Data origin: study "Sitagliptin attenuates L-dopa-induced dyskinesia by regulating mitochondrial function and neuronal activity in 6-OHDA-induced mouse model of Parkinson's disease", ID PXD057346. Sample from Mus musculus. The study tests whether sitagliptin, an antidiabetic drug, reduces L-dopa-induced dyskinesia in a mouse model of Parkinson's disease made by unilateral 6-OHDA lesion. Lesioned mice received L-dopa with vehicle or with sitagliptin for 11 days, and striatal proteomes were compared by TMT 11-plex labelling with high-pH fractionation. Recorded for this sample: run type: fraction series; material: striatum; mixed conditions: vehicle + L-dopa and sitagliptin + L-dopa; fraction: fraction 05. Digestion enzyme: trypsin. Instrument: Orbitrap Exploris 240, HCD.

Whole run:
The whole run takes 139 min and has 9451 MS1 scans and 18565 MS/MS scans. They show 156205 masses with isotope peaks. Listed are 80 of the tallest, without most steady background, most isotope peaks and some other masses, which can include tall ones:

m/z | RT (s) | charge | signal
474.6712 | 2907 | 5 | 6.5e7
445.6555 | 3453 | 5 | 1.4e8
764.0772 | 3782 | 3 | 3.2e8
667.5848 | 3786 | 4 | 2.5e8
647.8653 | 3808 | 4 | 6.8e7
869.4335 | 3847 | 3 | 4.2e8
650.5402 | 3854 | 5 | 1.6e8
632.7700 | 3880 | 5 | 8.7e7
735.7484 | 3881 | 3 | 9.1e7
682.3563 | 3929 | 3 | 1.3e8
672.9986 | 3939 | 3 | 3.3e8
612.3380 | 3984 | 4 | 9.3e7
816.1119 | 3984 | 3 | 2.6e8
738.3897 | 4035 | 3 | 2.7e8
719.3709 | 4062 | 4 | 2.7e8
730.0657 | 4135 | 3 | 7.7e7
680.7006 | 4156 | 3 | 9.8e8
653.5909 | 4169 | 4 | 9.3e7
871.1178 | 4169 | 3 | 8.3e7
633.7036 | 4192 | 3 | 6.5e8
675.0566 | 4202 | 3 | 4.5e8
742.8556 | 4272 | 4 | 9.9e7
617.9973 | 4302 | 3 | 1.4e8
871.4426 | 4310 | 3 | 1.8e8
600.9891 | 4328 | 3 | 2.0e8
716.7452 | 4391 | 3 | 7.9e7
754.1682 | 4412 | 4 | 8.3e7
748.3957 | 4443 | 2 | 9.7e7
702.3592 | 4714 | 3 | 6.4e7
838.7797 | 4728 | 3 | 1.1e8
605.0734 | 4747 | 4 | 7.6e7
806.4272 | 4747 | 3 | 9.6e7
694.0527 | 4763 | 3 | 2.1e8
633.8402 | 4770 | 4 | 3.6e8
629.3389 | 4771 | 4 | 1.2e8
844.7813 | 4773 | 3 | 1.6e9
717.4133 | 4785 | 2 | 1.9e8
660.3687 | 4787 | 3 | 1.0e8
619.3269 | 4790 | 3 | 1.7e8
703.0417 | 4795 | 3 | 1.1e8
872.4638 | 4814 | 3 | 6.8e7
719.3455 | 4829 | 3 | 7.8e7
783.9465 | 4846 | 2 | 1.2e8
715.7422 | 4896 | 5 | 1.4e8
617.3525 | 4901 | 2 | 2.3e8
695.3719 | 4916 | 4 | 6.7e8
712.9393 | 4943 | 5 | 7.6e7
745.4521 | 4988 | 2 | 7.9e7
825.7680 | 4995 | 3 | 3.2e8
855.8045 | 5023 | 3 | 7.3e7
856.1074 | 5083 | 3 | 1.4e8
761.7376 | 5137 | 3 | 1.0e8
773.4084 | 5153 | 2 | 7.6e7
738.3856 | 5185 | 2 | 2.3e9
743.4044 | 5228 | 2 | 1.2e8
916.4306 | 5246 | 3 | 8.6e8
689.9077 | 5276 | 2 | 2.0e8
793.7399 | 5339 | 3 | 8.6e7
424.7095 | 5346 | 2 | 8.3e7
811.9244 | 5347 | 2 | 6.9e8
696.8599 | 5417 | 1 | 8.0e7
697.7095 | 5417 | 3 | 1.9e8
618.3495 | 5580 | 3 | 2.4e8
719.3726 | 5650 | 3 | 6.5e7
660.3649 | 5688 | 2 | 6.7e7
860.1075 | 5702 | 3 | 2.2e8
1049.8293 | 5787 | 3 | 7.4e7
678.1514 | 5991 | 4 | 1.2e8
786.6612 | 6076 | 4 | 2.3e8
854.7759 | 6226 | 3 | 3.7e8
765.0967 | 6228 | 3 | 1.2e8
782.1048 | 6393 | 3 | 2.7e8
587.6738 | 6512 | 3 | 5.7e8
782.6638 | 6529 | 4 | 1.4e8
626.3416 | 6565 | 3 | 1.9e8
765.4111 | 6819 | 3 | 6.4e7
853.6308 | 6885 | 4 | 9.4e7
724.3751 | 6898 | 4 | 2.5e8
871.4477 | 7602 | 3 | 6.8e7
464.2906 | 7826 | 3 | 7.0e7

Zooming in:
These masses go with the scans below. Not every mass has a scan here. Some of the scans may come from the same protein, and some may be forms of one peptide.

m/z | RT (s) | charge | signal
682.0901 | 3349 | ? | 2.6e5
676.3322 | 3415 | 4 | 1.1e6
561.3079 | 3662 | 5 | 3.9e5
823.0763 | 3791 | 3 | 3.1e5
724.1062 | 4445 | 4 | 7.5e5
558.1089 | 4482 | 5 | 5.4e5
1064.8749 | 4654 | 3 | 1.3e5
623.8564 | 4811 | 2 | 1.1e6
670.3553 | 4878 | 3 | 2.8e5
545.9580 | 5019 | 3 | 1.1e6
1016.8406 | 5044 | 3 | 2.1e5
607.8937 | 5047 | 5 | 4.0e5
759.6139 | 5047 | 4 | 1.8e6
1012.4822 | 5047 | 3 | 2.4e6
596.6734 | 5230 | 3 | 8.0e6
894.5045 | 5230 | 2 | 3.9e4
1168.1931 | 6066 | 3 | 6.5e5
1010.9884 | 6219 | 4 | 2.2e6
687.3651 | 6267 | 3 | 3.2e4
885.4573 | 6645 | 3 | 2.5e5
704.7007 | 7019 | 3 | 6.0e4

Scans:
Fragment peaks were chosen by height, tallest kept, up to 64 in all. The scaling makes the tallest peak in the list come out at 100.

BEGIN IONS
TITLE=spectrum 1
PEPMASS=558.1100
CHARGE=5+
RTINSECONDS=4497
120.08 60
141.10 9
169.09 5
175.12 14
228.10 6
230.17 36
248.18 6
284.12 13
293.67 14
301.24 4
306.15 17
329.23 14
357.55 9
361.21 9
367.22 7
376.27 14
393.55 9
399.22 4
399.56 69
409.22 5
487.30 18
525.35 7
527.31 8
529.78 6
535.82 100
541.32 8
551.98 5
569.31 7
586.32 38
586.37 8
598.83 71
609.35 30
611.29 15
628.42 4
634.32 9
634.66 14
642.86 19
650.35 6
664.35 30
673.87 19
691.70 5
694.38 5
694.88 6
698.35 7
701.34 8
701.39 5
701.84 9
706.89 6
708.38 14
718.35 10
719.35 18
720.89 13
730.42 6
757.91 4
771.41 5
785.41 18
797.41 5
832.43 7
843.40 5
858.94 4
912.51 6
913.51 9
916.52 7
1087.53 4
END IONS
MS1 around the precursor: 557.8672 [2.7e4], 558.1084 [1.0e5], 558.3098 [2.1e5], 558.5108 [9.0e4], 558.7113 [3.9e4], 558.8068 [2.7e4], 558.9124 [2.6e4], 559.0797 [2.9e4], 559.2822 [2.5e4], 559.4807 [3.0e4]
Peaks accounted for: 376.27 = y1 +K[TMT6plex], 487.30 = y6 2+, 535.82 = y7 2+ +P, 357.55 = y7 3+, 609.35 = y8 2+ +F, 673.87 = y9 2+ +E, 730.42 = y10 2+ +L, 569.31 = y12 3+ +DM, 367.22 = b1 +[TMT6plex]-H, 611.29 = b3 +ED, 306.15 = b3 2+, 541.32 = b5 2+ +LK[TMT6plex], 361.21 = b5 3+, 598.83 = b6 2+ +D, 399.56 = b6 3+, 664.35 = b7 2+ +M, 720.89 = b8 2+ +L, 785.41 = b9 2+ +E, 858.94 = b10 2+ +F, 628.42 = y3-NH3, 527.31 = y7-NH3 2+, 141.10 = int(PA-CO), 169.09 = int(PA), 586.37 = int(DLK[TMT6plex]), 701.39 = int(DLK[TMT6plex]D), 120.08 = imm(F), 230.17 = intact tag
Assignment: [TMT6plex]-HEDLK[TMT6plex]DMLEFPAQELRK[TMT6plex], 99%
From: Transcription elongation factor SPT5 (Supt5h, O55201)

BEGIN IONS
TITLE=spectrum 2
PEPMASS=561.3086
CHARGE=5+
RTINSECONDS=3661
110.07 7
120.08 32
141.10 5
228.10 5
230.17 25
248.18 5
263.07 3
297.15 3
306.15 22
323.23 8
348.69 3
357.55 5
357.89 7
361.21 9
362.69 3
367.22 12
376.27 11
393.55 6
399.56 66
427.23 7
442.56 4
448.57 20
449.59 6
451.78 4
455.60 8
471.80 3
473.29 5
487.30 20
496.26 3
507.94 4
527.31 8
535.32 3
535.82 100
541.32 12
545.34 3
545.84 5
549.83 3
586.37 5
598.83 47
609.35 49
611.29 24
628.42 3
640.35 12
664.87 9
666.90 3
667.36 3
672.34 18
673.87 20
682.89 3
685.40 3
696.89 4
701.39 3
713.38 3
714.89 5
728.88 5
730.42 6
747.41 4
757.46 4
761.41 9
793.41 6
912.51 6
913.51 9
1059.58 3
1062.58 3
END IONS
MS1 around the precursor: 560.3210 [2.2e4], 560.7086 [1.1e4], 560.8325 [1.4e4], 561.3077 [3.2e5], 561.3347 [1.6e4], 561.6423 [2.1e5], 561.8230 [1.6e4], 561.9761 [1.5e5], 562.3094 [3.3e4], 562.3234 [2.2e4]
Relative to scan 1, the neutral mass is about 15.99 Da heavier. Shared peaks include that scan's b6 3+, y1, y6 2+, y7 2+, y7 3+, y8 2+, y9 2+ and y10 2+. Moved by the same mass, divided by the ion's charge: scan 1's b7 2+ to 672.34, b8 2+ to 728.88, b9 2+ to 793.41.
Peaks accounted for: 376.27 = y1 +K[TMT6plex], 323.23 = y3 2+ +LR, 451.78 = y5 2+ +QE, 487.30 = y6 2+ +A, 535.82 = y7 2+ +P, 357.55 = y7 3+, 609.35 = y8 2+ +F, 673.87 = y9 2+ +E, 730.42 = y10 2+ +L, 367.22 = b1 +[TMT6plex]-H, 496.26 = b2 +E, 611.29 = b3 +D, 306.15 = b3 2+, 362.69 = b4 2+ +L, 541.32 = b5 2+ +K[TMT6plex], 361.21 = b5 3+, 598.83 = b6 2+ +D, 399.56 = b6 3+, 672.34 = b7 2+ +M[Oxidation], 448.57 = b7 3+, 728.88 = b8 2+ +L, 793.41 = b9 2+ +E, 628.42 = y3-NH3, 757.46 = y4-NH3, 527.31 = y7-NH3 2+, 664.87 = y9-H2O 2+, 263.07 = int(DM[Oxidation]), 297.15 = int(PAQ), 473.29 = int(K[TMT6plex]D), 586.37 = int(DLK[TMT6plex]), 701.39 = int(DLK[TMT6plex]D), 110.07 = imm(H), 120.08 = imm(F), 230.17 = intact tag
Assignment: [TMT6plex]-HEDLK[TMT6plex]DM[Oxidation]LEFPAQELRK[TMT6plex], 99%
From: Transcription elongation factor SPT5 (Supt5h, O55201)

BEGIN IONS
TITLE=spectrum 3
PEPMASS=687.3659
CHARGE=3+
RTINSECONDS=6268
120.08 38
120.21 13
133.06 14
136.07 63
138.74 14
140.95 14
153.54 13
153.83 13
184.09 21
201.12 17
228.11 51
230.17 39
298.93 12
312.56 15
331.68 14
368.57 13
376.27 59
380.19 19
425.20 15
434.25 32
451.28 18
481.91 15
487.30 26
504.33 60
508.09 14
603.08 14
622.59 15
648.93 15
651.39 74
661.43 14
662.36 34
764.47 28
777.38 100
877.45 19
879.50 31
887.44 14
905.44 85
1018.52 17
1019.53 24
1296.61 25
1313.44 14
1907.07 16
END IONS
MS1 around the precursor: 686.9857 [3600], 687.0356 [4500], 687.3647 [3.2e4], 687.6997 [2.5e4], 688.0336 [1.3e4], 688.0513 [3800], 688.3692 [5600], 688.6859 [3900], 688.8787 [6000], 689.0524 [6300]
Peaks accounted for: 376.27 = y1 +K[TMT6plex], 504.33 = y2 +Q, 651.39 = y3 +F, 764.47 = y4 +I, 879.50 = y5 +D, 434.25 = b2 +[TMT6plex]-GF, 662.36 = b3 +K[Succinyl], 331.68 = b3 2+, 777.38 = b4 +D, 905.44 = b5 +Q, 1018.52 = b6 +I, 1296.61 = b8 +YD, 487.30 = y2-NH3, 380.19 = b4-H2O 2+, 887.44 = b5-H2O, 877.45 = a5, 120.08 = imm(F), 136.07 = imm(Y), 230.17 = intact tag
Assignment: [TMT6plex]-GFK[Succinyl]DQIYDIFQK[TMT6plex], 90%
From: Eukaryotic initiation factor 4A-I (Eif4a1, P60843)

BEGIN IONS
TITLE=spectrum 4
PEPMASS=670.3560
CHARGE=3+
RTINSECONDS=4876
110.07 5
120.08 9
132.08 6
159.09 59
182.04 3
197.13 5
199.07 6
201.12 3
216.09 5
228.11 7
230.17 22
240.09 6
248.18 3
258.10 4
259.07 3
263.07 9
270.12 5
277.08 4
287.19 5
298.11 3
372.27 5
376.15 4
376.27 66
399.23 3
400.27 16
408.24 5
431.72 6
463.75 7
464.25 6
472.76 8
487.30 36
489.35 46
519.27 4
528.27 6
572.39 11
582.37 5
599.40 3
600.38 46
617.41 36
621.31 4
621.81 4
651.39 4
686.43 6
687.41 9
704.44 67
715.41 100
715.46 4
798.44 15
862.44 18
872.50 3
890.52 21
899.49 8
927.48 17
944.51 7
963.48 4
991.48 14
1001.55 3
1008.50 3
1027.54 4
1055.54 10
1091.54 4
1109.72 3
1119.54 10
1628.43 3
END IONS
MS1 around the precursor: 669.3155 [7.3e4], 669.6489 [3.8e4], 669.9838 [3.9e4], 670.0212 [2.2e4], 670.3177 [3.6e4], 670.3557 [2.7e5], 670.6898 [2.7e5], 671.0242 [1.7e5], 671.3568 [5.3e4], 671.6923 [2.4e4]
Peaks accounted for: 376.27 = y1 +K[TMT6plex], 489.35 = y2 +L, 617.41 = y3 +Q, 704.44 = y4 +S, 890.52 = y5 +W, 287.19 = b1 +[TMT6plex]-G, 400.27 = b2 +I, 487.30 = b3 +S, 600.38 = b4 +L, 715.41 = b5 +N[Deamidated], 862.44 = b6 +M[Oxidation], 991.48 = b7 +E, 1119.54 = b8 +Q, 599.40 = y3-H2O, 686.43 = y4-H2O, 687.41 = y4-NH3, 872.50 = y5-H2O, 1001.55 = y6-NH3, 582.37 = b4-H2O, 798.44 = b6-CH4SO, 927.48 = b7-CH4SO, 1055.54 = b8-CH4SO, 372.27 = a2, 572.39 = a4, 963.48 = a7, 1091.54 = a8, 201.12 = int(IS), 216.09 = int(SQ), 240.09 = int(EQ-H2O), 258.10 = int(EQ), 259.07 = int(M[Oxidation]E-H2O), 263.07 = int(N[Deamidated]M[Oxidation]), 277.08 = int(M[Oxidation]E), 376.15 = int(LN[Deamidated]M[Oxidation]), 159.09 = imm(W), 230.17 = intact tag
Assignment: [TMT6plex]-GISLN[Deamidated]M[Oxidation]EQWSQLK[TMT6plex], 99%
From: Activated RNA polymerase II transcriptional coactivator p15 (Sub1, P11031)

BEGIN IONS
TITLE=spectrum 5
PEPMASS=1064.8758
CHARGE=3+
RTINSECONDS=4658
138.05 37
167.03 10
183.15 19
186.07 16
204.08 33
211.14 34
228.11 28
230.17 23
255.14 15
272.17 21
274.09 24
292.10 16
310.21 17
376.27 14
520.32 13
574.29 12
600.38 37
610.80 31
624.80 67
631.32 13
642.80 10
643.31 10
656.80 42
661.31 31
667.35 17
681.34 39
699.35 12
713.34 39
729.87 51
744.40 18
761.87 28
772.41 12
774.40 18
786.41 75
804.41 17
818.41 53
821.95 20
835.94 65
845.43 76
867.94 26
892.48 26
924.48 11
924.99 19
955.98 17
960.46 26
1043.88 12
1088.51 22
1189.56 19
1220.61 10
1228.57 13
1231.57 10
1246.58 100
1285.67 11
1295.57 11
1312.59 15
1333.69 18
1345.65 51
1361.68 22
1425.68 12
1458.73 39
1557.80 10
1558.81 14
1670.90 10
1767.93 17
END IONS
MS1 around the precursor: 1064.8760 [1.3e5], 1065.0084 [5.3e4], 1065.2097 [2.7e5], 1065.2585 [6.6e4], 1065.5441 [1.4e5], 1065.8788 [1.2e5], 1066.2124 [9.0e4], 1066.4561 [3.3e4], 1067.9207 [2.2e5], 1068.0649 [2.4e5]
Peaks accounted for: 272.17 = y2 +PR, 574.29 = y5 +STN, 661.31 = y6 +S, 774.40 = y7 +I, 845.43 = y8 +A, 960.46 = y9 +D, 1088.51 = y10 +Q, 1189.56 = y11 +T, 1246.58 = y12 +G, 1345.65 = y13 +V, 1458.73 = y14 +L, 729.87 = y14 2+, 1557.80 = y15 +V, 835.94 = y16 2+ +L, 1767.93 = y17 +P, 1312.59 = b9, 656.80 = b9 2+, 1425.68 = b10 +I, 713.34 = b10 2+, 761.87 = b11 2+ +P, 818.41 = b12 2+ +L, 867.94 = b13 2+ +V, 924.48 = b14 2+ +L, 255.14 = y2-NH3, 643.31 = y6-H2O, 1228.57 = y12-H2O, 1295.57 = b9-NH3, 1361.68 = b10-CH4SO, 183.15 = int(IP-CO), 211.14 = int(IP), 310.21 = int(PLV), 230.17 = intact tag, 924.99 = b14 2+ iso1, 1558.81 = y15 iso1
Assignment: [TMT6plex]-M[Oxidation]ANYRNTSEIPLVLVGTQDAISSTNPR, 99%
From: Arf-GAP with GTPase, ANK repeat and PH domain-containing protein 1 (Agap1, Q8BXK8)

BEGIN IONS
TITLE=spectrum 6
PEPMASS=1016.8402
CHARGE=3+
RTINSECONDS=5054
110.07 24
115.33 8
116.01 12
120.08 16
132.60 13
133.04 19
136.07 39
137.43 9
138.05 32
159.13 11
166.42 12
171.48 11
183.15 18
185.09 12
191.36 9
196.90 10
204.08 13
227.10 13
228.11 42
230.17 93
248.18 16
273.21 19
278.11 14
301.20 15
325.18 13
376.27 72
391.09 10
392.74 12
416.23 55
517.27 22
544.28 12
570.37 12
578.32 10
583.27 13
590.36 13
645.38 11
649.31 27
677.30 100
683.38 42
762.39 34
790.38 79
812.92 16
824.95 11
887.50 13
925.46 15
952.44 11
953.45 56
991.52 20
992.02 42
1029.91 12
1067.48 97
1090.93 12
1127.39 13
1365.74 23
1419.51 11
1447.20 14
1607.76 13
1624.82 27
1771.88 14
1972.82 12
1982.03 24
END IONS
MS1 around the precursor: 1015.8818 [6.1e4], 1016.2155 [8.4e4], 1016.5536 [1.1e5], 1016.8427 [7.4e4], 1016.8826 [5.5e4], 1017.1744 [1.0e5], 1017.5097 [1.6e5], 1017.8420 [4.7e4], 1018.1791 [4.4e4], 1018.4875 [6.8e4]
Peaks accounted for: 376.27 = y1 +K[TMT6plex], 590.36 = y3 +VD, 1365.74 = y9, 683.38 = y9 2+, 1624.82 = y12 +GSD, 812.92 = y12 2+, 1771.88 = y13 +F, 1982.03 = y15 +PL, 991.52 = y15 2+, 301.20 = b1 +[TMT6plex]-A, 416.23 = b2 +D, 517.27 = b3 +T, 677.30 = b4 +C[Carbamidomethyl], 790.38 = b5 +I, 953.45 = b6 +Y, 1067.48 = b7 +N, 273.21 = a1, 649.31 = a4, 762.39 = a5, 925.46 = a6, 278.11 = int(YN), 325.18 = int(NPL), 120.08 = imm(F), 133.04 = imm(C(cam)), 136.07 = imm(Y), 230.17 = intact tag, 992.02 = y15 2+ iso1
Assignment: [TMT6plex]-ADTC[Carbamidomethyl]IYNPLFGSDLQYTNRVDK[TMT6plex], 99%
From: Krev interaction trapped protein 1 (Krit1, Q6S5J6)

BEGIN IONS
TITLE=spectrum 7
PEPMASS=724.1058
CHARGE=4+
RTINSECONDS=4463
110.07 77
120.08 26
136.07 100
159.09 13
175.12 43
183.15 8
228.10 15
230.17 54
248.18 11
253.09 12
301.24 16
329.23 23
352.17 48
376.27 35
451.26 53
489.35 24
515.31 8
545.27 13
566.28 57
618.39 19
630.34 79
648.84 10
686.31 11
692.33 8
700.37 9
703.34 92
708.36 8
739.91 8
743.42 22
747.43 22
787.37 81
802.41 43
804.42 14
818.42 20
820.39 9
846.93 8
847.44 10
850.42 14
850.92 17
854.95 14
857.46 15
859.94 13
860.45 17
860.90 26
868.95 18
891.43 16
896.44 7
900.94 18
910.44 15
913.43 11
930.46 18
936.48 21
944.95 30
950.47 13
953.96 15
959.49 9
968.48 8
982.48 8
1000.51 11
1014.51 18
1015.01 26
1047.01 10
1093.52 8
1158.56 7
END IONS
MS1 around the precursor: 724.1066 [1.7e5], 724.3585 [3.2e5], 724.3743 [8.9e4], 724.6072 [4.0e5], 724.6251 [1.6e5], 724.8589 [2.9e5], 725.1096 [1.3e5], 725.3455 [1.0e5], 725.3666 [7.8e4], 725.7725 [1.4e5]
Peaks accounted for: 175.12 = y1 +R, 451.26 = y3 +YL, 566.28 = y4 +D, 703.34 = y5 +H, 352.17 = y5 2+, 802.41 = y6 +V, 930.46 = y7 +Q, 1093.52 = y8 +Y, 329.23 = b1 +[TMT6plex]-V, 515.31 = b2 +W, 630.34 = b3 +D, 743.42 = b4 +L, 857.46 = b5 +N, 850.42 = b12 2+, 900.94 = b13 2+ +T, 982.48 = b14 2+ +Y, 686.31 = y5-NH3, 913.43 = y7-NH3, 301.24 = a1, 253.09 = int(HD), 110.07 = imm(H), 136.07 = imm(Y), 159.09 = imm(W), 230.17 = intact tag, 850.92 = b12 2+ iso1
Assignment: [TMT6plex]-VWDLNM[Oxidation]EARPIETYQVHDYLR, 99%
From: Serine/threonine-protein phosphatase 2A 55 kDa regulatory subunit B gamma isoform (Ppp2r2c, Q8BG02)

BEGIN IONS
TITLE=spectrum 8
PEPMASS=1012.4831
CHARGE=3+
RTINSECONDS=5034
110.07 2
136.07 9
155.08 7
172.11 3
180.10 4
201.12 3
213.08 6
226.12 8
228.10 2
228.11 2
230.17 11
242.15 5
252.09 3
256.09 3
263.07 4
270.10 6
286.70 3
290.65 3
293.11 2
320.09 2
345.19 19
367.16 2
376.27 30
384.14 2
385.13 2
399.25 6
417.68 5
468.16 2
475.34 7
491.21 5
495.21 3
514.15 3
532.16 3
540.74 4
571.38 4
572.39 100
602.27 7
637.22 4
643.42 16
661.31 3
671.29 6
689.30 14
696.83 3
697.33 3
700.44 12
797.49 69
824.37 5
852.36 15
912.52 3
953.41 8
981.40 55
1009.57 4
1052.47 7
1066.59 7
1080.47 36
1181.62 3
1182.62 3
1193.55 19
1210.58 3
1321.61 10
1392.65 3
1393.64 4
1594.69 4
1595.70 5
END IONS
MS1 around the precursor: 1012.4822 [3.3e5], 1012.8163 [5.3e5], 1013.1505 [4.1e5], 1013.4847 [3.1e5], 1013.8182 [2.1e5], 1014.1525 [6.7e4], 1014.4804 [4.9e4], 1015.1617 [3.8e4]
Peaks accounted for: 376.27 = y1 +K[TMT6plex], 475.34 = y2 +V, 572.39 = y3 +P, 286.70 = y3 2+, 643.42 = y4 +A, 700.44 = y5 +G, 797.49 = y6 +P, 399.25 = y6 2+, 912.52 = y7 +D, 1009.57 = y8 +P, 1066.59 = y9 +G, 1181.62 = y10 +D, 345.19 = b1 +[TMT6plex]-D, 602.27 = b3 +PC[Carbamidomethyl], 689.30 = b4 +S, 852.36 = b5 +Y, 981.40 = b6 +E, 1080.47 = b7 +V, 1193.55 = b8 +L, 1321.61 = b9 +Q, 1392.65 = b10 +A, 1594.69 = b12 +SD, 671.29 = b4-H2O, 661.31 = a4, 824.37 = a5, 953.41 = a6, 1052.47 = a7, 155.08 = int(GP), 213.08 = int(PD), 226.12 = int(PGA), 242.15 = int(LQ), 263.07 = int(M[Oxidation]D), 270.10 = int(DGP), 293.11 = int(YE), 320.09 = int(M[Oxidation]DG), 367.16 = int(GPDP), 385.13 = int(DGPD), 637.22 = int(PC[Carbamidomethyl]SYE), 136.07 = imm(Y), 230.17 = intact tag, 1182.62 = y10 iso1, 1393.64 = b10 iso1, 1595.70 = b12 iso1
Assignment: [TMT6plex]-DPC[Carbamidomethyl]SYEVLQASDIM[Oxidation]DGPDPGAPVK[TMT6plex], 99%
From: Phosphatase and actin regulator 1 (Phactr1, Q2M3X8)

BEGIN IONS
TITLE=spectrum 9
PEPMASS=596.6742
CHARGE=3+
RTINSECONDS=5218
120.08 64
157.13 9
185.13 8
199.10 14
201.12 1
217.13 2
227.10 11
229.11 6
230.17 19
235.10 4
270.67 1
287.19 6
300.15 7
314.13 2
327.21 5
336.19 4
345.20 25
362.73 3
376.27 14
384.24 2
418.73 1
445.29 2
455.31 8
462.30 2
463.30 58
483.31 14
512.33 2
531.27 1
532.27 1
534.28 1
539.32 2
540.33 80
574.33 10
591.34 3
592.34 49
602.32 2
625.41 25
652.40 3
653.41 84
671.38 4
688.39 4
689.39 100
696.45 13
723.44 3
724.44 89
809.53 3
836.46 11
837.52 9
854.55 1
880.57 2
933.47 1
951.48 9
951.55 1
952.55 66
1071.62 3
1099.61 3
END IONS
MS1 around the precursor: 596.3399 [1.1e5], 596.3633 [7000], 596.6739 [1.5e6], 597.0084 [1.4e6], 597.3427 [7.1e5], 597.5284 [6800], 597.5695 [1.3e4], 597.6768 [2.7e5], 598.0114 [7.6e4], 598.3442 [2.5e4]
Peaks accounted for: 376.27 = y1 +K[TMT6plex], 463.30 = y2 +S, 592.34 = y3 +E, 689.39 = y4 +P, 345.20 = y4 2+, 836.46 = y5 +F, 418.73 = y5 2+, 951.48 = y6 +D, 287.19 = b1 +[TMT6plex]-G, 384.24 = b2 +P, 483.31 = b3 +V, 540.33 = b4 +G, 653.41 = b5 +L, 724.44 = b6 +A, 837.52 = b7 +I, 952.55 = b8 +D, 1099.61 = b9 +F, 445.29 = y2-H2O, 574.33 = y3-H2O, 671.38 = y4-H2O, 336.19 = y4-H2O 2+, 933.47 = y6-H2O, 455.31 = a3, 512.33 = a4, 625.41 = a5, 696.45 = a6, 809.53 = a7, 1071.62 = a9, 157.13 = int(LA-CO), 185.13 = int(LA), 199.10 = int(PE-CO), 201.12 = int(ID-CO), 227.10 = int(PE), 229.11 = int(ID), 300.15 = int(AID), 314.13 = int(PES), 120.08 = imm(F), 230.17 = intact tag
Assignment: [TMT6plex]-GPVGLAIDFPESK[TMT6plex], 99%
From: Prolow-density lipoprotein receptor-related protein 1 (Lrp1, Q91ZX7)

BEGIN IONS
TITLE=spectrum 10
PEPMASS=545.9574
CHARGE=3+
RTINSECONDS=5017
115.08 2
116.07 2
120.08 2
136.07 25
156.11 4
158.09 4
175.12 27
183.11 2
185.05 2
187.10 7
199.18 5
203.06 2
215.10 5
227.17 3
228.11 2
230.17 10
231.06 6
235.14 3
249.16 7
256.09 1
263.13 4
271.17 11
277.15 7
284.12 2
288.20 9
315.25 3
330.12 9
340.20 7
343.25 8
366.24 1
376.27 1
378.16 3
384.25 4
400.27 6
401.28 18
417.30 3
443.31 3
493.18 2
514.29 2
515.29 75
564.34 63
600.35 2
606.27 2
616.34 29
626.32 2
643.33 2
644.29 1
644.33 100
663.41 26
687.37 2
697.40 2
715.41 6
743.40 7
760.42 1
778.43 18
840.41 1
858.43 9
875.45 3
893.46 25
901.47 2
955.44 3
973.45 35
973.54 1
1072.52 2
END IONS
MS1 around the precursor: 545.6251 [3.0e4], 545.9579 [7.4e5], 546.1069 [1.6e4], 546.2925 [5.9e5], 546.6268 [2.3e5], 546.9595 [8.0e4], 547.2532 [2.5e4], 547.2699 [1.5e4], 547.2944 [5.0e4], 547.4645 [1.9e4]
Peaks accounted for: 175.12 = y1 +R, 288.20 = y2 +I, 401.28 = y3 +L, 564.34 = y4 +Y, 663.41 = y5 +V, 778.43 = y6 +D, 893.46 = y7 +D, 343.25 = b1 +[TMT6plex]-L, 400.27 = b2 +G, 515.29 = b3 +D, 644.33 = b4 +E, 743.40 = b5 +V, 858.43 = b6 +D, 973.45 = b7 +D, 1072.52 = b8 +V, 158.09 = y1-NH3, 271.17 = y2-NH3, 384.25 = y3-NH3, 760.42 = y6-H2O, 875.45 = y7-H2O, 626.32 = b4-H2O, 840.41 = b6-H2O, 955.44 = b7-H2O, 315.25 = a1, 616.34 = a4, 715.41 = a5, 187.10 = int(VD-CO), 199.18 = int(LI-CO), 203.06 = int(DD-CO), 215.10 = int(VD), 227.17 = int(LI), 231.06 = int(DD), 235.14 = int(VY-CO), 249.16 = int(YL-CO), 263.13 = int(VY), 277.15 = int(YL), 330.12 = int(VDD), 378.16 = int(DVY), 493.18 = int(DDVY), 136.07 = imm(Y), 230.17 = intact tag
Assignment: [TMT6plex]-LGDEVDDVYLIR, 99%
From: G-rich sequence factor 1 (Grsf1, Q8C5Q4)

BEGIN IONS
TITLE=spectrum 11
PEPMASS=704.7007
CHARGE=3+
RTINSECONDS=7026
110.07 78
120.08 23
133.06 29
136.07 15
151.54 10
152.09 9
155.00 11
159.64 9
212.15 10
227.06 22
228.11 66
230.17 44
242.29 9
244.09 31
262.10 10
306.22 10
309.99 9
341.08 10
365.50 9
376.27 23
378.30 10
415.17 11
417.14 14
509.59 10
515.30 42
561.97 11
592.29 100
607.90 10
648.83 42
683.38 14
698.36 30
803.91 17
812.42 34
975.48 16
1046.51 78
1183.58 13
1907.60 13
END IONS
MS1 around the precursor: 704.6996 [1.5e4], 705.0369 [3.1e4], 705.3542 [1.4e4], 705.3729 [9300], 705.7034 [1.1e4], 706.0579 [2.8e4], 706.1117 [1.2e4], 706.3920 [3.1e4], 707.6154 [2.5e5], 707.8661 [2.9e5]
Peaks accounted for: 133.06 = y1 +N, 262.10 = y2 +E, 515.30 = b3 +[TMT6plex]-LGD, 683.38 = b5 +PA, 812.42 = b6 +E, 975.48 = b7 +Y, 1046.51 = b8 +A, 1183.58 = b9 +H, 592.29 = b9 2+, 648.83 = b10 2+ +L, 698.36 = b11 2+ +V, 244.09 = y2-H2O, 803.91 = b13-H2O 2+, 110.07 = imm(H), 136.07 = imm(Y), 230.17 = intact tag
Assignment: [TMT6plex]-LGDPAEYAHLVQTIIEN, 99%
From: 3-hydroxyacyl-CoA dehydrogenase type-2 (Hsd17b10, A2AFQ2)

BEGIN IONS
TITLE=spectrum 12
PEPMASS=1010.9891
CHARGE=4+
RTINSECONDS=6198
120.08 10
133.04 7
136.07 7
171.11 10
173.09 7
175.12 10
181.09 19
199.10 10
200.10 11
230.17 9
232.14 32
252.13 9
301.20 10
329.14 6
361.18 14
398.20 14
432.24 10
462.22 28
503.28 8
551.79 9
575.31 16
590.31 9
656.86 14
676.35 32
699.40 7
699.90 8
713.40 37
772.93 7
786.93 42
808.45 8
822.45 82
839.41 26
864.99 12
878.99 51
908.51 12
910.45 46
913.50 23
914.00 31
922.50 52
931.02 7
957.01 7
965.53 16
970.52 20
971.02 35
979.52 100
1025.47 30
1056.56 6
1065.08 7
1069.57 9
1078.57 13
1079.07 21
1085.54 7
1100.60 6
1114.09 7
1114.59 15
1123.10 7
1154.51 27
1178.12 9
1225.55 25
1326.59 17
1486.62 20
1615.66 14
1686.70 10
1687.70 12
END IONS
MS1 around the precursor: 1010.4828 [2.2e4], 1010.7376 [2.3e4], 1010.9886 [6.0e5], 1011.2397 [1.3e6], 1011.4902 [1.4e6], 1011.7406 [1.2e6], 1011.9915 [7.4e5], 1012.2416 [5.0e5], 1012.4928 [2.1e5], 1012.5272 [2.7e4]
Peaks accounted for: 175.12 = y1 +R, 232.14 = y2 +G, 361.18 = y3 +E, 181.09 = y3 2+, 462.22 = y4 +T, 575.31 = y5 +L, 676.35 = y6 +T, 839.41 = y7 +Y, 910.45 = y8 +A, 1025.47 = y9 +D, 1154.51 = y10 +E, 1225.55 = y11 +A, 1326.59 = y12 +T, 1486.62 = y13 +C[Carbamidomethyl], 1615.66 = y14 +E, 1686.70 = y15 +A, 301.20 = b1 +[TMT6plex]-A, 432.24 = b2 +M, 503.28 = b3 +A, 590.31 = b4 +S, 551.79 = b8 2+, 656.86 = b10 2+ +PI, 713.40 = b11 2+ +I, 786.93 = b12 2+ +F, 822.45 = b13 2+ +A, 878.99 = b14 2+ +L, 922.50 = b15 2+ +S, 979.52 = b16 2+ +N, 1078.57 = b18 2+ +PT, 1114.09 = b19 2+ +A, 1178.12 = b20 2+ +Q, 1085.54 = b8-NH3, 913.50 = b15-H2O 2+, 970.52 = b16-H2O 2+, 971.02 = b16-NH3 2+, 1069.57 = b18-H2O 2+, 171.11 = int(PT-CO), 173.09 = int(TA), 199.10 = int(PT), 200.10 = int(AQ), 329.14 = int(QAE), 398.20 = int(PTAQ), 120.08 = imm(F), 133.04 = imm(C(cam)), 136.07 = imm(Y), 230.17 = intact tag, 914.00 = b15-H2O 2+ iso1, 1079.07 = b18 2+ iso1, 1114.59 = b19 2+ iso1, 1687.70 = y15 iso1
Assignment: [TMT6plex]-AMASINERPIIFALSNPTAQAEC[Carbamidomethyl]TAEDAYTLTEGR, 99%
From: NAD-dependent malic enzyme, mitochondrial (Me2, Q99KE1)

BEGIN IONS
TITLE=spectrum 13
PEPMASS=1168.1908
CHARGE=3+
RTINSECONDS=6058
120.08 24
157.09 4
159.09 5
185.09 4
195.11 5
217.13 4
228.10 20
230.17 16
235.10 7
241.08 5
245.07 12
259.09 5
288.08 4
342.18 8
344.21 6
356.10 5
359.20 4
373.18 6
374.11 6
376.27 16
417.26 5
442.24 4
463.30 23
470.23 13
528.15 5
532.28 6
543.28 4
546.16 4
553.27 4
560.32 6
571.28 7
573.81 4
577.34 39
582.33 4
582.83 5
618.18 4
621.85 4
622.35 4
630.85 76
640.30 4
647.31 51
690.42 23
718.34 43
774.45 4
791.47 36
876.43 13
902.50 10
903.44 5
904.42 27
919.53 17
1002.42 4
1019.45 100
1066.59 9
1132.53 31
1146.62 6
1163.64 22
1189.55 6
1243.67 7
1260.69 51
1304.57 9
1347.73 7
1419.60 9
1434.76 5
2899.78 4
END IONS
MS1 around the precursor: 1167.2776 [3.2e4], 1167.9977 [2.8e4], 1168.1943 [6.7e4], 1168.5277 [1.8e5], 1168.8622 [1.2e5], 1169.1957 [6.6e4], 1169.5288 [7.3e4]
Peaks accounted for: 376.27 = y1 +K[TMT6plex], 463.30 = y2 +S, 577.34 = y3 +N, 690.42 = y4 +L, 791.47 = y5 +T, 919.53 = y6 +Q, 1066.59 = y7 +F, 1163.64 = y8 +P, 582.33 = y8 2+, 1260.69 = y9 +P, 630.85 = y9 2+, 1347.73 = y10 +S, 1434.76 = y11 +S, 344.21 = b1 +[TMT6plex]-N, 532.28 = b3 +TS, 647.31 = b4 +D, 718.34 = b5 +A, 904.42 = b6 +W, 1019.45 = b7 +D, 1132.53 = b8 +I, 1189.55 = b9 +G, 1304.57 = b10 +D, 1419.60 = b11 +D, 560.32 = y3-NH3, 774.45 = y5-NH3, 902.50 = y6-NH3, 1146.62 = y8-NH3, 573.81 = y8-NH3 2+, 1243.67 = y9-NH3, 621.85 = y9-H2O 2+, 1002.42 = b7-NH3, 417.26 = a2, 876.43 = a6, 157.09 = int(SP-CO), 185.09 = int(SP), 195.11 = int(PP), 235.10 = int(FS), 241.08 = int(EE-H2O), 245.07 = int(DE), 259.09 = int(EE), 288.08 = int(GDD), 342.18 = int(PPF), 356.10 = int(DEE-H2O), 373.18 = int(PFQ), 374.11 = int(DEE), 470.23 = int(PPFQ), 571.28 = int(PPFQT), 120.08 = imm(F), 159.09 = imm(W), 230.17 = intact tag, 582.83 = y8 2+ iso1, 622.35 = y9-H2O 2+ iso1
Assignment: [TMT6plex]-NTSDAWDIGDDEEEDFSSPPFQTLNSK[TMT6plex], 99%
From: TBC1 domain family, member 22B (Tbc1d22b, Q80VE5)

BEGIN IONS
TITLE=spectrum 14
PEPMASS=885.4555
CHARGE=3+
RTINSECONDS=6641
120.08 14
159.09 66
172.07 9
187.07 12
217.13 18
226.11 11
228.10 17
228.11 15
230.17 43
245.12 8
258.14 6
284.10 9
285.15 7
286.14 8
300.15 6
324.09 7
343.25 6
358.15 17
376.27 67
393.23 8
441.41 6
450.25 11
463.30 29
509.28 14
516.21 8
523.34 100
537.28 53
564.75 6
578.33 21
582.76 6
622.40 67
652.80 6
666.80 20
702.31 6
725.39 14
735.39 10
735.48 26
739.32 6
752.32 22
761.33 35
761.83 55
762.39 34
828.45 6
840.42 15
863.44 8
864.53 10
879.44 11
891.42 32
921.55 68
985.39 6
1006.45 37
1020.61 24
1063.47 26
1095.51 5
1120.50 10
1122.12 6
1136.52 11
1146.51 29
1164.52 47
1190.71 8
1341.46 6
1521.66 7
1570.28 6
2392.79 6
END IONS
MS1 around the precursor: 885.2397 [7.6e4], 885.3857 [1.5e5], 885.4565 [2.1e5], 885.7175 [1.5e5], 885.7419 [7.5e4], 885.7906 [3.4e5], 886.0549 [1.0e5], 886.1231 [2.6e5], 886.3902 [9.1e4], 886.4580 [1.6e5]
Peaks accounted for: 376.27 = y1 +K[TMT6plex], 523.34 = y2 +F, 622.40 = y3 +V, 735.48 = y4 +L, 864.53 = y5 +E, 921.55 = y6 +G, 1020.61 = y7 +V, 1190.71 = y9 +GL, 393.23 = b1 +[TMT6plex]-Y, 450.25 = b2 +G, 537.28 = b3 +S, 762.39 = b5 +PQ, 891.42 = b6 +E, 1006.45 = b7 +D, 1063.47 = b8 +G, 1164.52 = b9 +T, 1521.66 = b12 +WNG, 1146.51 = b9-H2O, 509.28 = a3, 863.44 = a6, 1136.52 = a9, 172.07 = int(NG), 187.07 = int(GE), 226.11 = int(PQ), 285.15 = int(NGL), 286.14 = int(VGE), 300.15 = int(GEL), 358.15 = int(WNG), 120.08 = imm(F), 159.09 = imm(W), 230.17 = intact tag
Assignment: [TMT6plex]-YGSPQEDGTWNGLVGELVFK[TMT6plex], 99%
From: Glutamate receptor ionotropic, delta-2 (Grid2, Q61625)

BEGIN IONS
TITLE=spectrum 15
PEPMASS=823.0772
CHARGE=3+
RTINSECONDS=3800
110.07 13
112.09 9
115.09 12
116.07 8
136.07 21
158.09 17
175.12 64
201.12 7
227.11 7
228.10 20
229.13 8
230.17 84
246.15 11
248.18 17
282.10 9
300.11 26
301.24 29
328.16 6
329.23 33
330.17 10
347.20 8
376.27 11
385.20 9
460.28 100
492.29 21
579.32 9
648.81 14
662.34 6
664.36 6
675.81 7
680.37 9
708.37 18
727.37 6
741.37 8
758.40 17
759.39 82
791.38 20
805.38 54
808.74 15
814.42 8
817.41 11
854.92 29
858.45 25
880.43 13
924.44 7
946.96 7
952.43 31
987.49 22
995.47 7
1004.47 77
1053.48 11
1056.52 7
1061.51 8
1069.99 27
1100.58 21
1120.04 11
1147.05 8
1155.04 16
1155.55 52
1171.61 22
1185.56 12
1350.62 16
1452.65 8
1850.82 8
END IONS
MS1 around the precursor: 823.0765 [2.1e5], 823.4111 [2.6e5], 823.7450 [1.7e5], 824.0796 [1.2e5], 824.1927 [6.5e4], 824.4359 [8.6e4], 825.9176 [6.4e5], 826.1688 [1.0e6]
Peaks accounted for: 175.12 = y1 +R, 246.15 = y2 +A, 347.20 = y3 +T, 460.28 = y4 +I, 662.34 = y6 +SD, 759.39 = y7 +P, 858.45 = y8 +V, 987.49 = y9 +E, 1100.58 = y10 +L, 1171.61 = y11 +A, 664.36 = y12 2+ +R, 758.40 = y14 2+ +TS, 880.43 = y16 2+ +DE, 1069.99 = y19 2+ +YSE, 329.23 = b1 +[TMT6plex]-V, 492.29 = b2 +Y, 579.32 = b3 +S, 708.37 = b4 +E, 952.43 = b6 +DE, 1053.48 = b7 +T, 648.81 = b9 2+ +SR, 805.38 = b12 2+ +ALE, 854.92 = b13 2+ +V, 946.96 = b15 2+ +PS, 1004.47 = b16 2+ +D, 1147.05 = b19 2+ +ITA, 158.09 = y1-NH3, 229.13 = y2-NH3, 330.17 = y3-NH3, 741.37 = y7-H2O, 1350.62 = b10-NH3, 675.81 = b10-NH3 2+, 995.47 = b16-H2O 2+, 301.24 = a1, 680.37 = a4, 924.44 = a6, 282.10 = int(PSD-H2O), 300.11 = int(PSD), 112.09 = imm(R-NH3), 136.07 = imm(Y), 230.17 = intact tag
Assignment: [TMT6plex]-VYSEDETSRALEVPSDITAR, 99%
From: Growth factor receptor-bound protein 14 (Grb14, Q9JLM9)

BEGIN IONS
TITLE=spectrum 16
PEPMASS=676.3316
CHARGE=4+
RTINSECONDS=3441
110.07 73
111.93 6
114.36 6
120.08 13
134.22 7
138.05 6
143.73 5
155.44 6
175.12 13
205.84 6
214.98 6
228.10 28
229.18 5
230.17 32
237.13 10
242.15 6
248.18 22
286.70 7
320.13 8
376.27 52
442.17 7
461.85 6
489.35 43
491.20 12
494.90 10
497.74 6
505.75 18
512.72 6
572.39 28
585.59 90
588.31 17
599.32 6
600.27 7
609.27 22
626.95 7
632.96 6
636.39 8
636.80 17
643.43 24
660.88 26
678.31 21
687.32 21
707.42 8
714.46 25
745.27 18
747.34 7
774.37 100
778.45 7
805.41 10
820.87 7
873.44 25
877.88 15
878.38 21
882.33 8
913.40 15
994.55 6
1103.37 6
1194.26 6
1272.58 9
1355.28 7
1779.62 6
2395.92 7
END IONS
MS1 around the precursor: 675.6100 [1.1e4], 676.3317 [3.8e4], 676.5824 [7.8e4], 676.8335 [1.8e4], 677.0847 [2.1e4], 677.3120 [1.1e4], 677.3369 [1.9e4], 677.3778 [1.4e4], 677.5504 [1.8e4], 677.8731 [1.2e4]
Peaks accounted for: 376.27 = y1 +K[TMT6plex], 489.35 = y2 +L, 636.39 = y3 +M[Oxidation], 707.42 = y4 +A, 778.45 = y5 +A, 588.31 = b4, 774.37 = b6 +AD, 873.44 = b7 +V, 505.75 = b8 2+ +H, 1272.58 = b10 +FD, 636.80 = b10 2+, 687.32 = b11 2+ +T, 877.88 = b14 2+ +HED, 585.59 = b14 3+, 913.40 = b15 2+ +A, 609.27 = b15 3+, 572.39 = y3-CH4SO, 643.43 = y4-CH4SO, 714.46 = y5-CH4SO, 678.31 = b11-H2O 2+, 237.13 = int(VH), 242.15 = int(AVA), 110.07 = imm(H), 120.08 = imm(F), 230.17 = intact tag, 878.38 = b14 2+ iso1
Assignment: [TMT6plex]-ATGEADVHFDTHEDAVAAM[Oxidation]LK[TMT6plex], 99%
From: G-rich sequence factor 1 (Grsf1, Q8C5Q4)

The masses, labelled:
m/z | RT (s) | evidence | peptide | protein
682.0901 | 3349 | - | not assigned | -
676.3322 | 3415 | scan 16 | [TMT6plex]-ATGEADVHFDTHEDAVAAM[Oxidation]LK[TMT6plex] | Grsf1
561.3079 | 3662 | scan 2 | [TMT6plex]-HEDLK[TMT6plex]DM[Oxidation]LEFPAQELRK[TMT6plex] | Supt5h
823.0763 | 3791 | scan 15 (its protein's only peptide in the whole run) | [TMT6plex]-VYSEDETSRALEVPSDITAR | Grb14 (rests on one peptide)
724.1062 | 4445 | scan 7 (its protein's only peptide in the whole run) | [TMT6plex]-VWDLNM[Oxidation]EARPIETYQVHDYLR | Ppp2r2c (rests on one peptide)
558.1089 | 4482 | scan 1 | [TMT6plex]-HEDLK[TMT6plex]DMLEFPAQELRK[TMT6plex] | Supt5h
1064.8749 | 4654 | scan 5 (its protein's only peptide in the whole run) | [TMT6plex]-M[Oxidation]ANYRNTSEIPLVLVGTQDAISSTNPR | Agap1 (rests on one peptide)
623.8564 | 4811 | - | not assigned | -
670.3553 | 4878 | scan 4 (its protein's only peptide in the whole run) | [TMT6plex]-GISLN[Deamidated]M[Oxidation]EQWSQLK[TMT6plex] | Sub1 (rests on one peptide)
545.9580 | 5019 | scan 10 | [TMT6plex]-LGDEVDDVYLIR | Grsf1
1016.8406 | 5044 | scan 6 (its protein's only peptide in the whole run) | [TMT6plex]-ADTC[Carbamidomethyl]IYNPLFGSDLQYTNRVDK[TMT6plex] | Krit1 (rests on one peptide)
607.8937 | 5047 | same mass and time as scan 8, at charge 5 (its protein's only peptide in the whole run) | [TMT6plex]-DPC[Carbamidomethyl]SYEVLQASDIM[Oxidation]DGPDPGAPVK[TMT6plex] | Phactr1 (rests on one peptide)
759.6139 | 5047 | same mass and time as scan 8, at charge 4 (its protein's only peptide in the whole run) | [TMT6plex]-DPC[Carbamidomethyl]SYEVLQASDIM[Oxidation]DGPDPGAPVK[TMT6plex] | Phactr1 (rests on one peptide)
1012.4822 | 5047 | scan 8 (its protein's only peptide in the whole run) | [TMT6plex]-DPC[Carbamidomethyl]SYEVLQASDIM[Oxidation]DGPDPGAPVK[TMT6plex] | Phactr1 (rests on one peptide)
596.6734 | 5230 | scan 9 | [TMT6plex]-GPVGLAIDFPESK[TMT6plex] | Lrp1
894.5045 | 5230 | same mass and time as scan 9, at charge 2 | [TMT6plex]-GPVGLAIDFPESK[TMT6plex] | Lrp1
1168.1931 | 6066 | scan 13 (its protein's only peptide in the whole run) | [TMT6plex]-NTSDAWDIGDDEEEDFSSPPFQTLNSK[TMT6plex] | Tbc1d22b (rests on one peptide)
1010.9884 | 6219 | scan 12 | [TMT6plex]-AMASINERPIIFALSNPTAQAEC[Carbamidomethyl]TAEDAYTLTEGR | Me2
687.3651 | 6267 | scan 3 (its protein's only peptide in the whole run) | [TMT6plex]-GFK[Succinyl]DQIYDIFQK[TMT6plex] | Eif4a1 (rests on one peptide)
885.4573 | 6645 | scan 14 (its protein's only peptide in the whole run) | [TMT6plex]-YGSPQEDGTWNGLVGELVFK[TMT6plex] | Grid2 (rests on one peptide)
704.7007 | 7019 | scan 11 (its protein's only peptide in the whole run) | [TMT6plex]-LGDPAEYAHLVQTIIEN | Hsd17b10 (rests on one peptide)

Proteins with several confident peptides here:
- Scans 10 and 16: 2 peptides of G-rich sequence factor 1 (Grsf1, Q8C5Q4). These scans cover residues 141-152 and 438-458 of its 479 residues.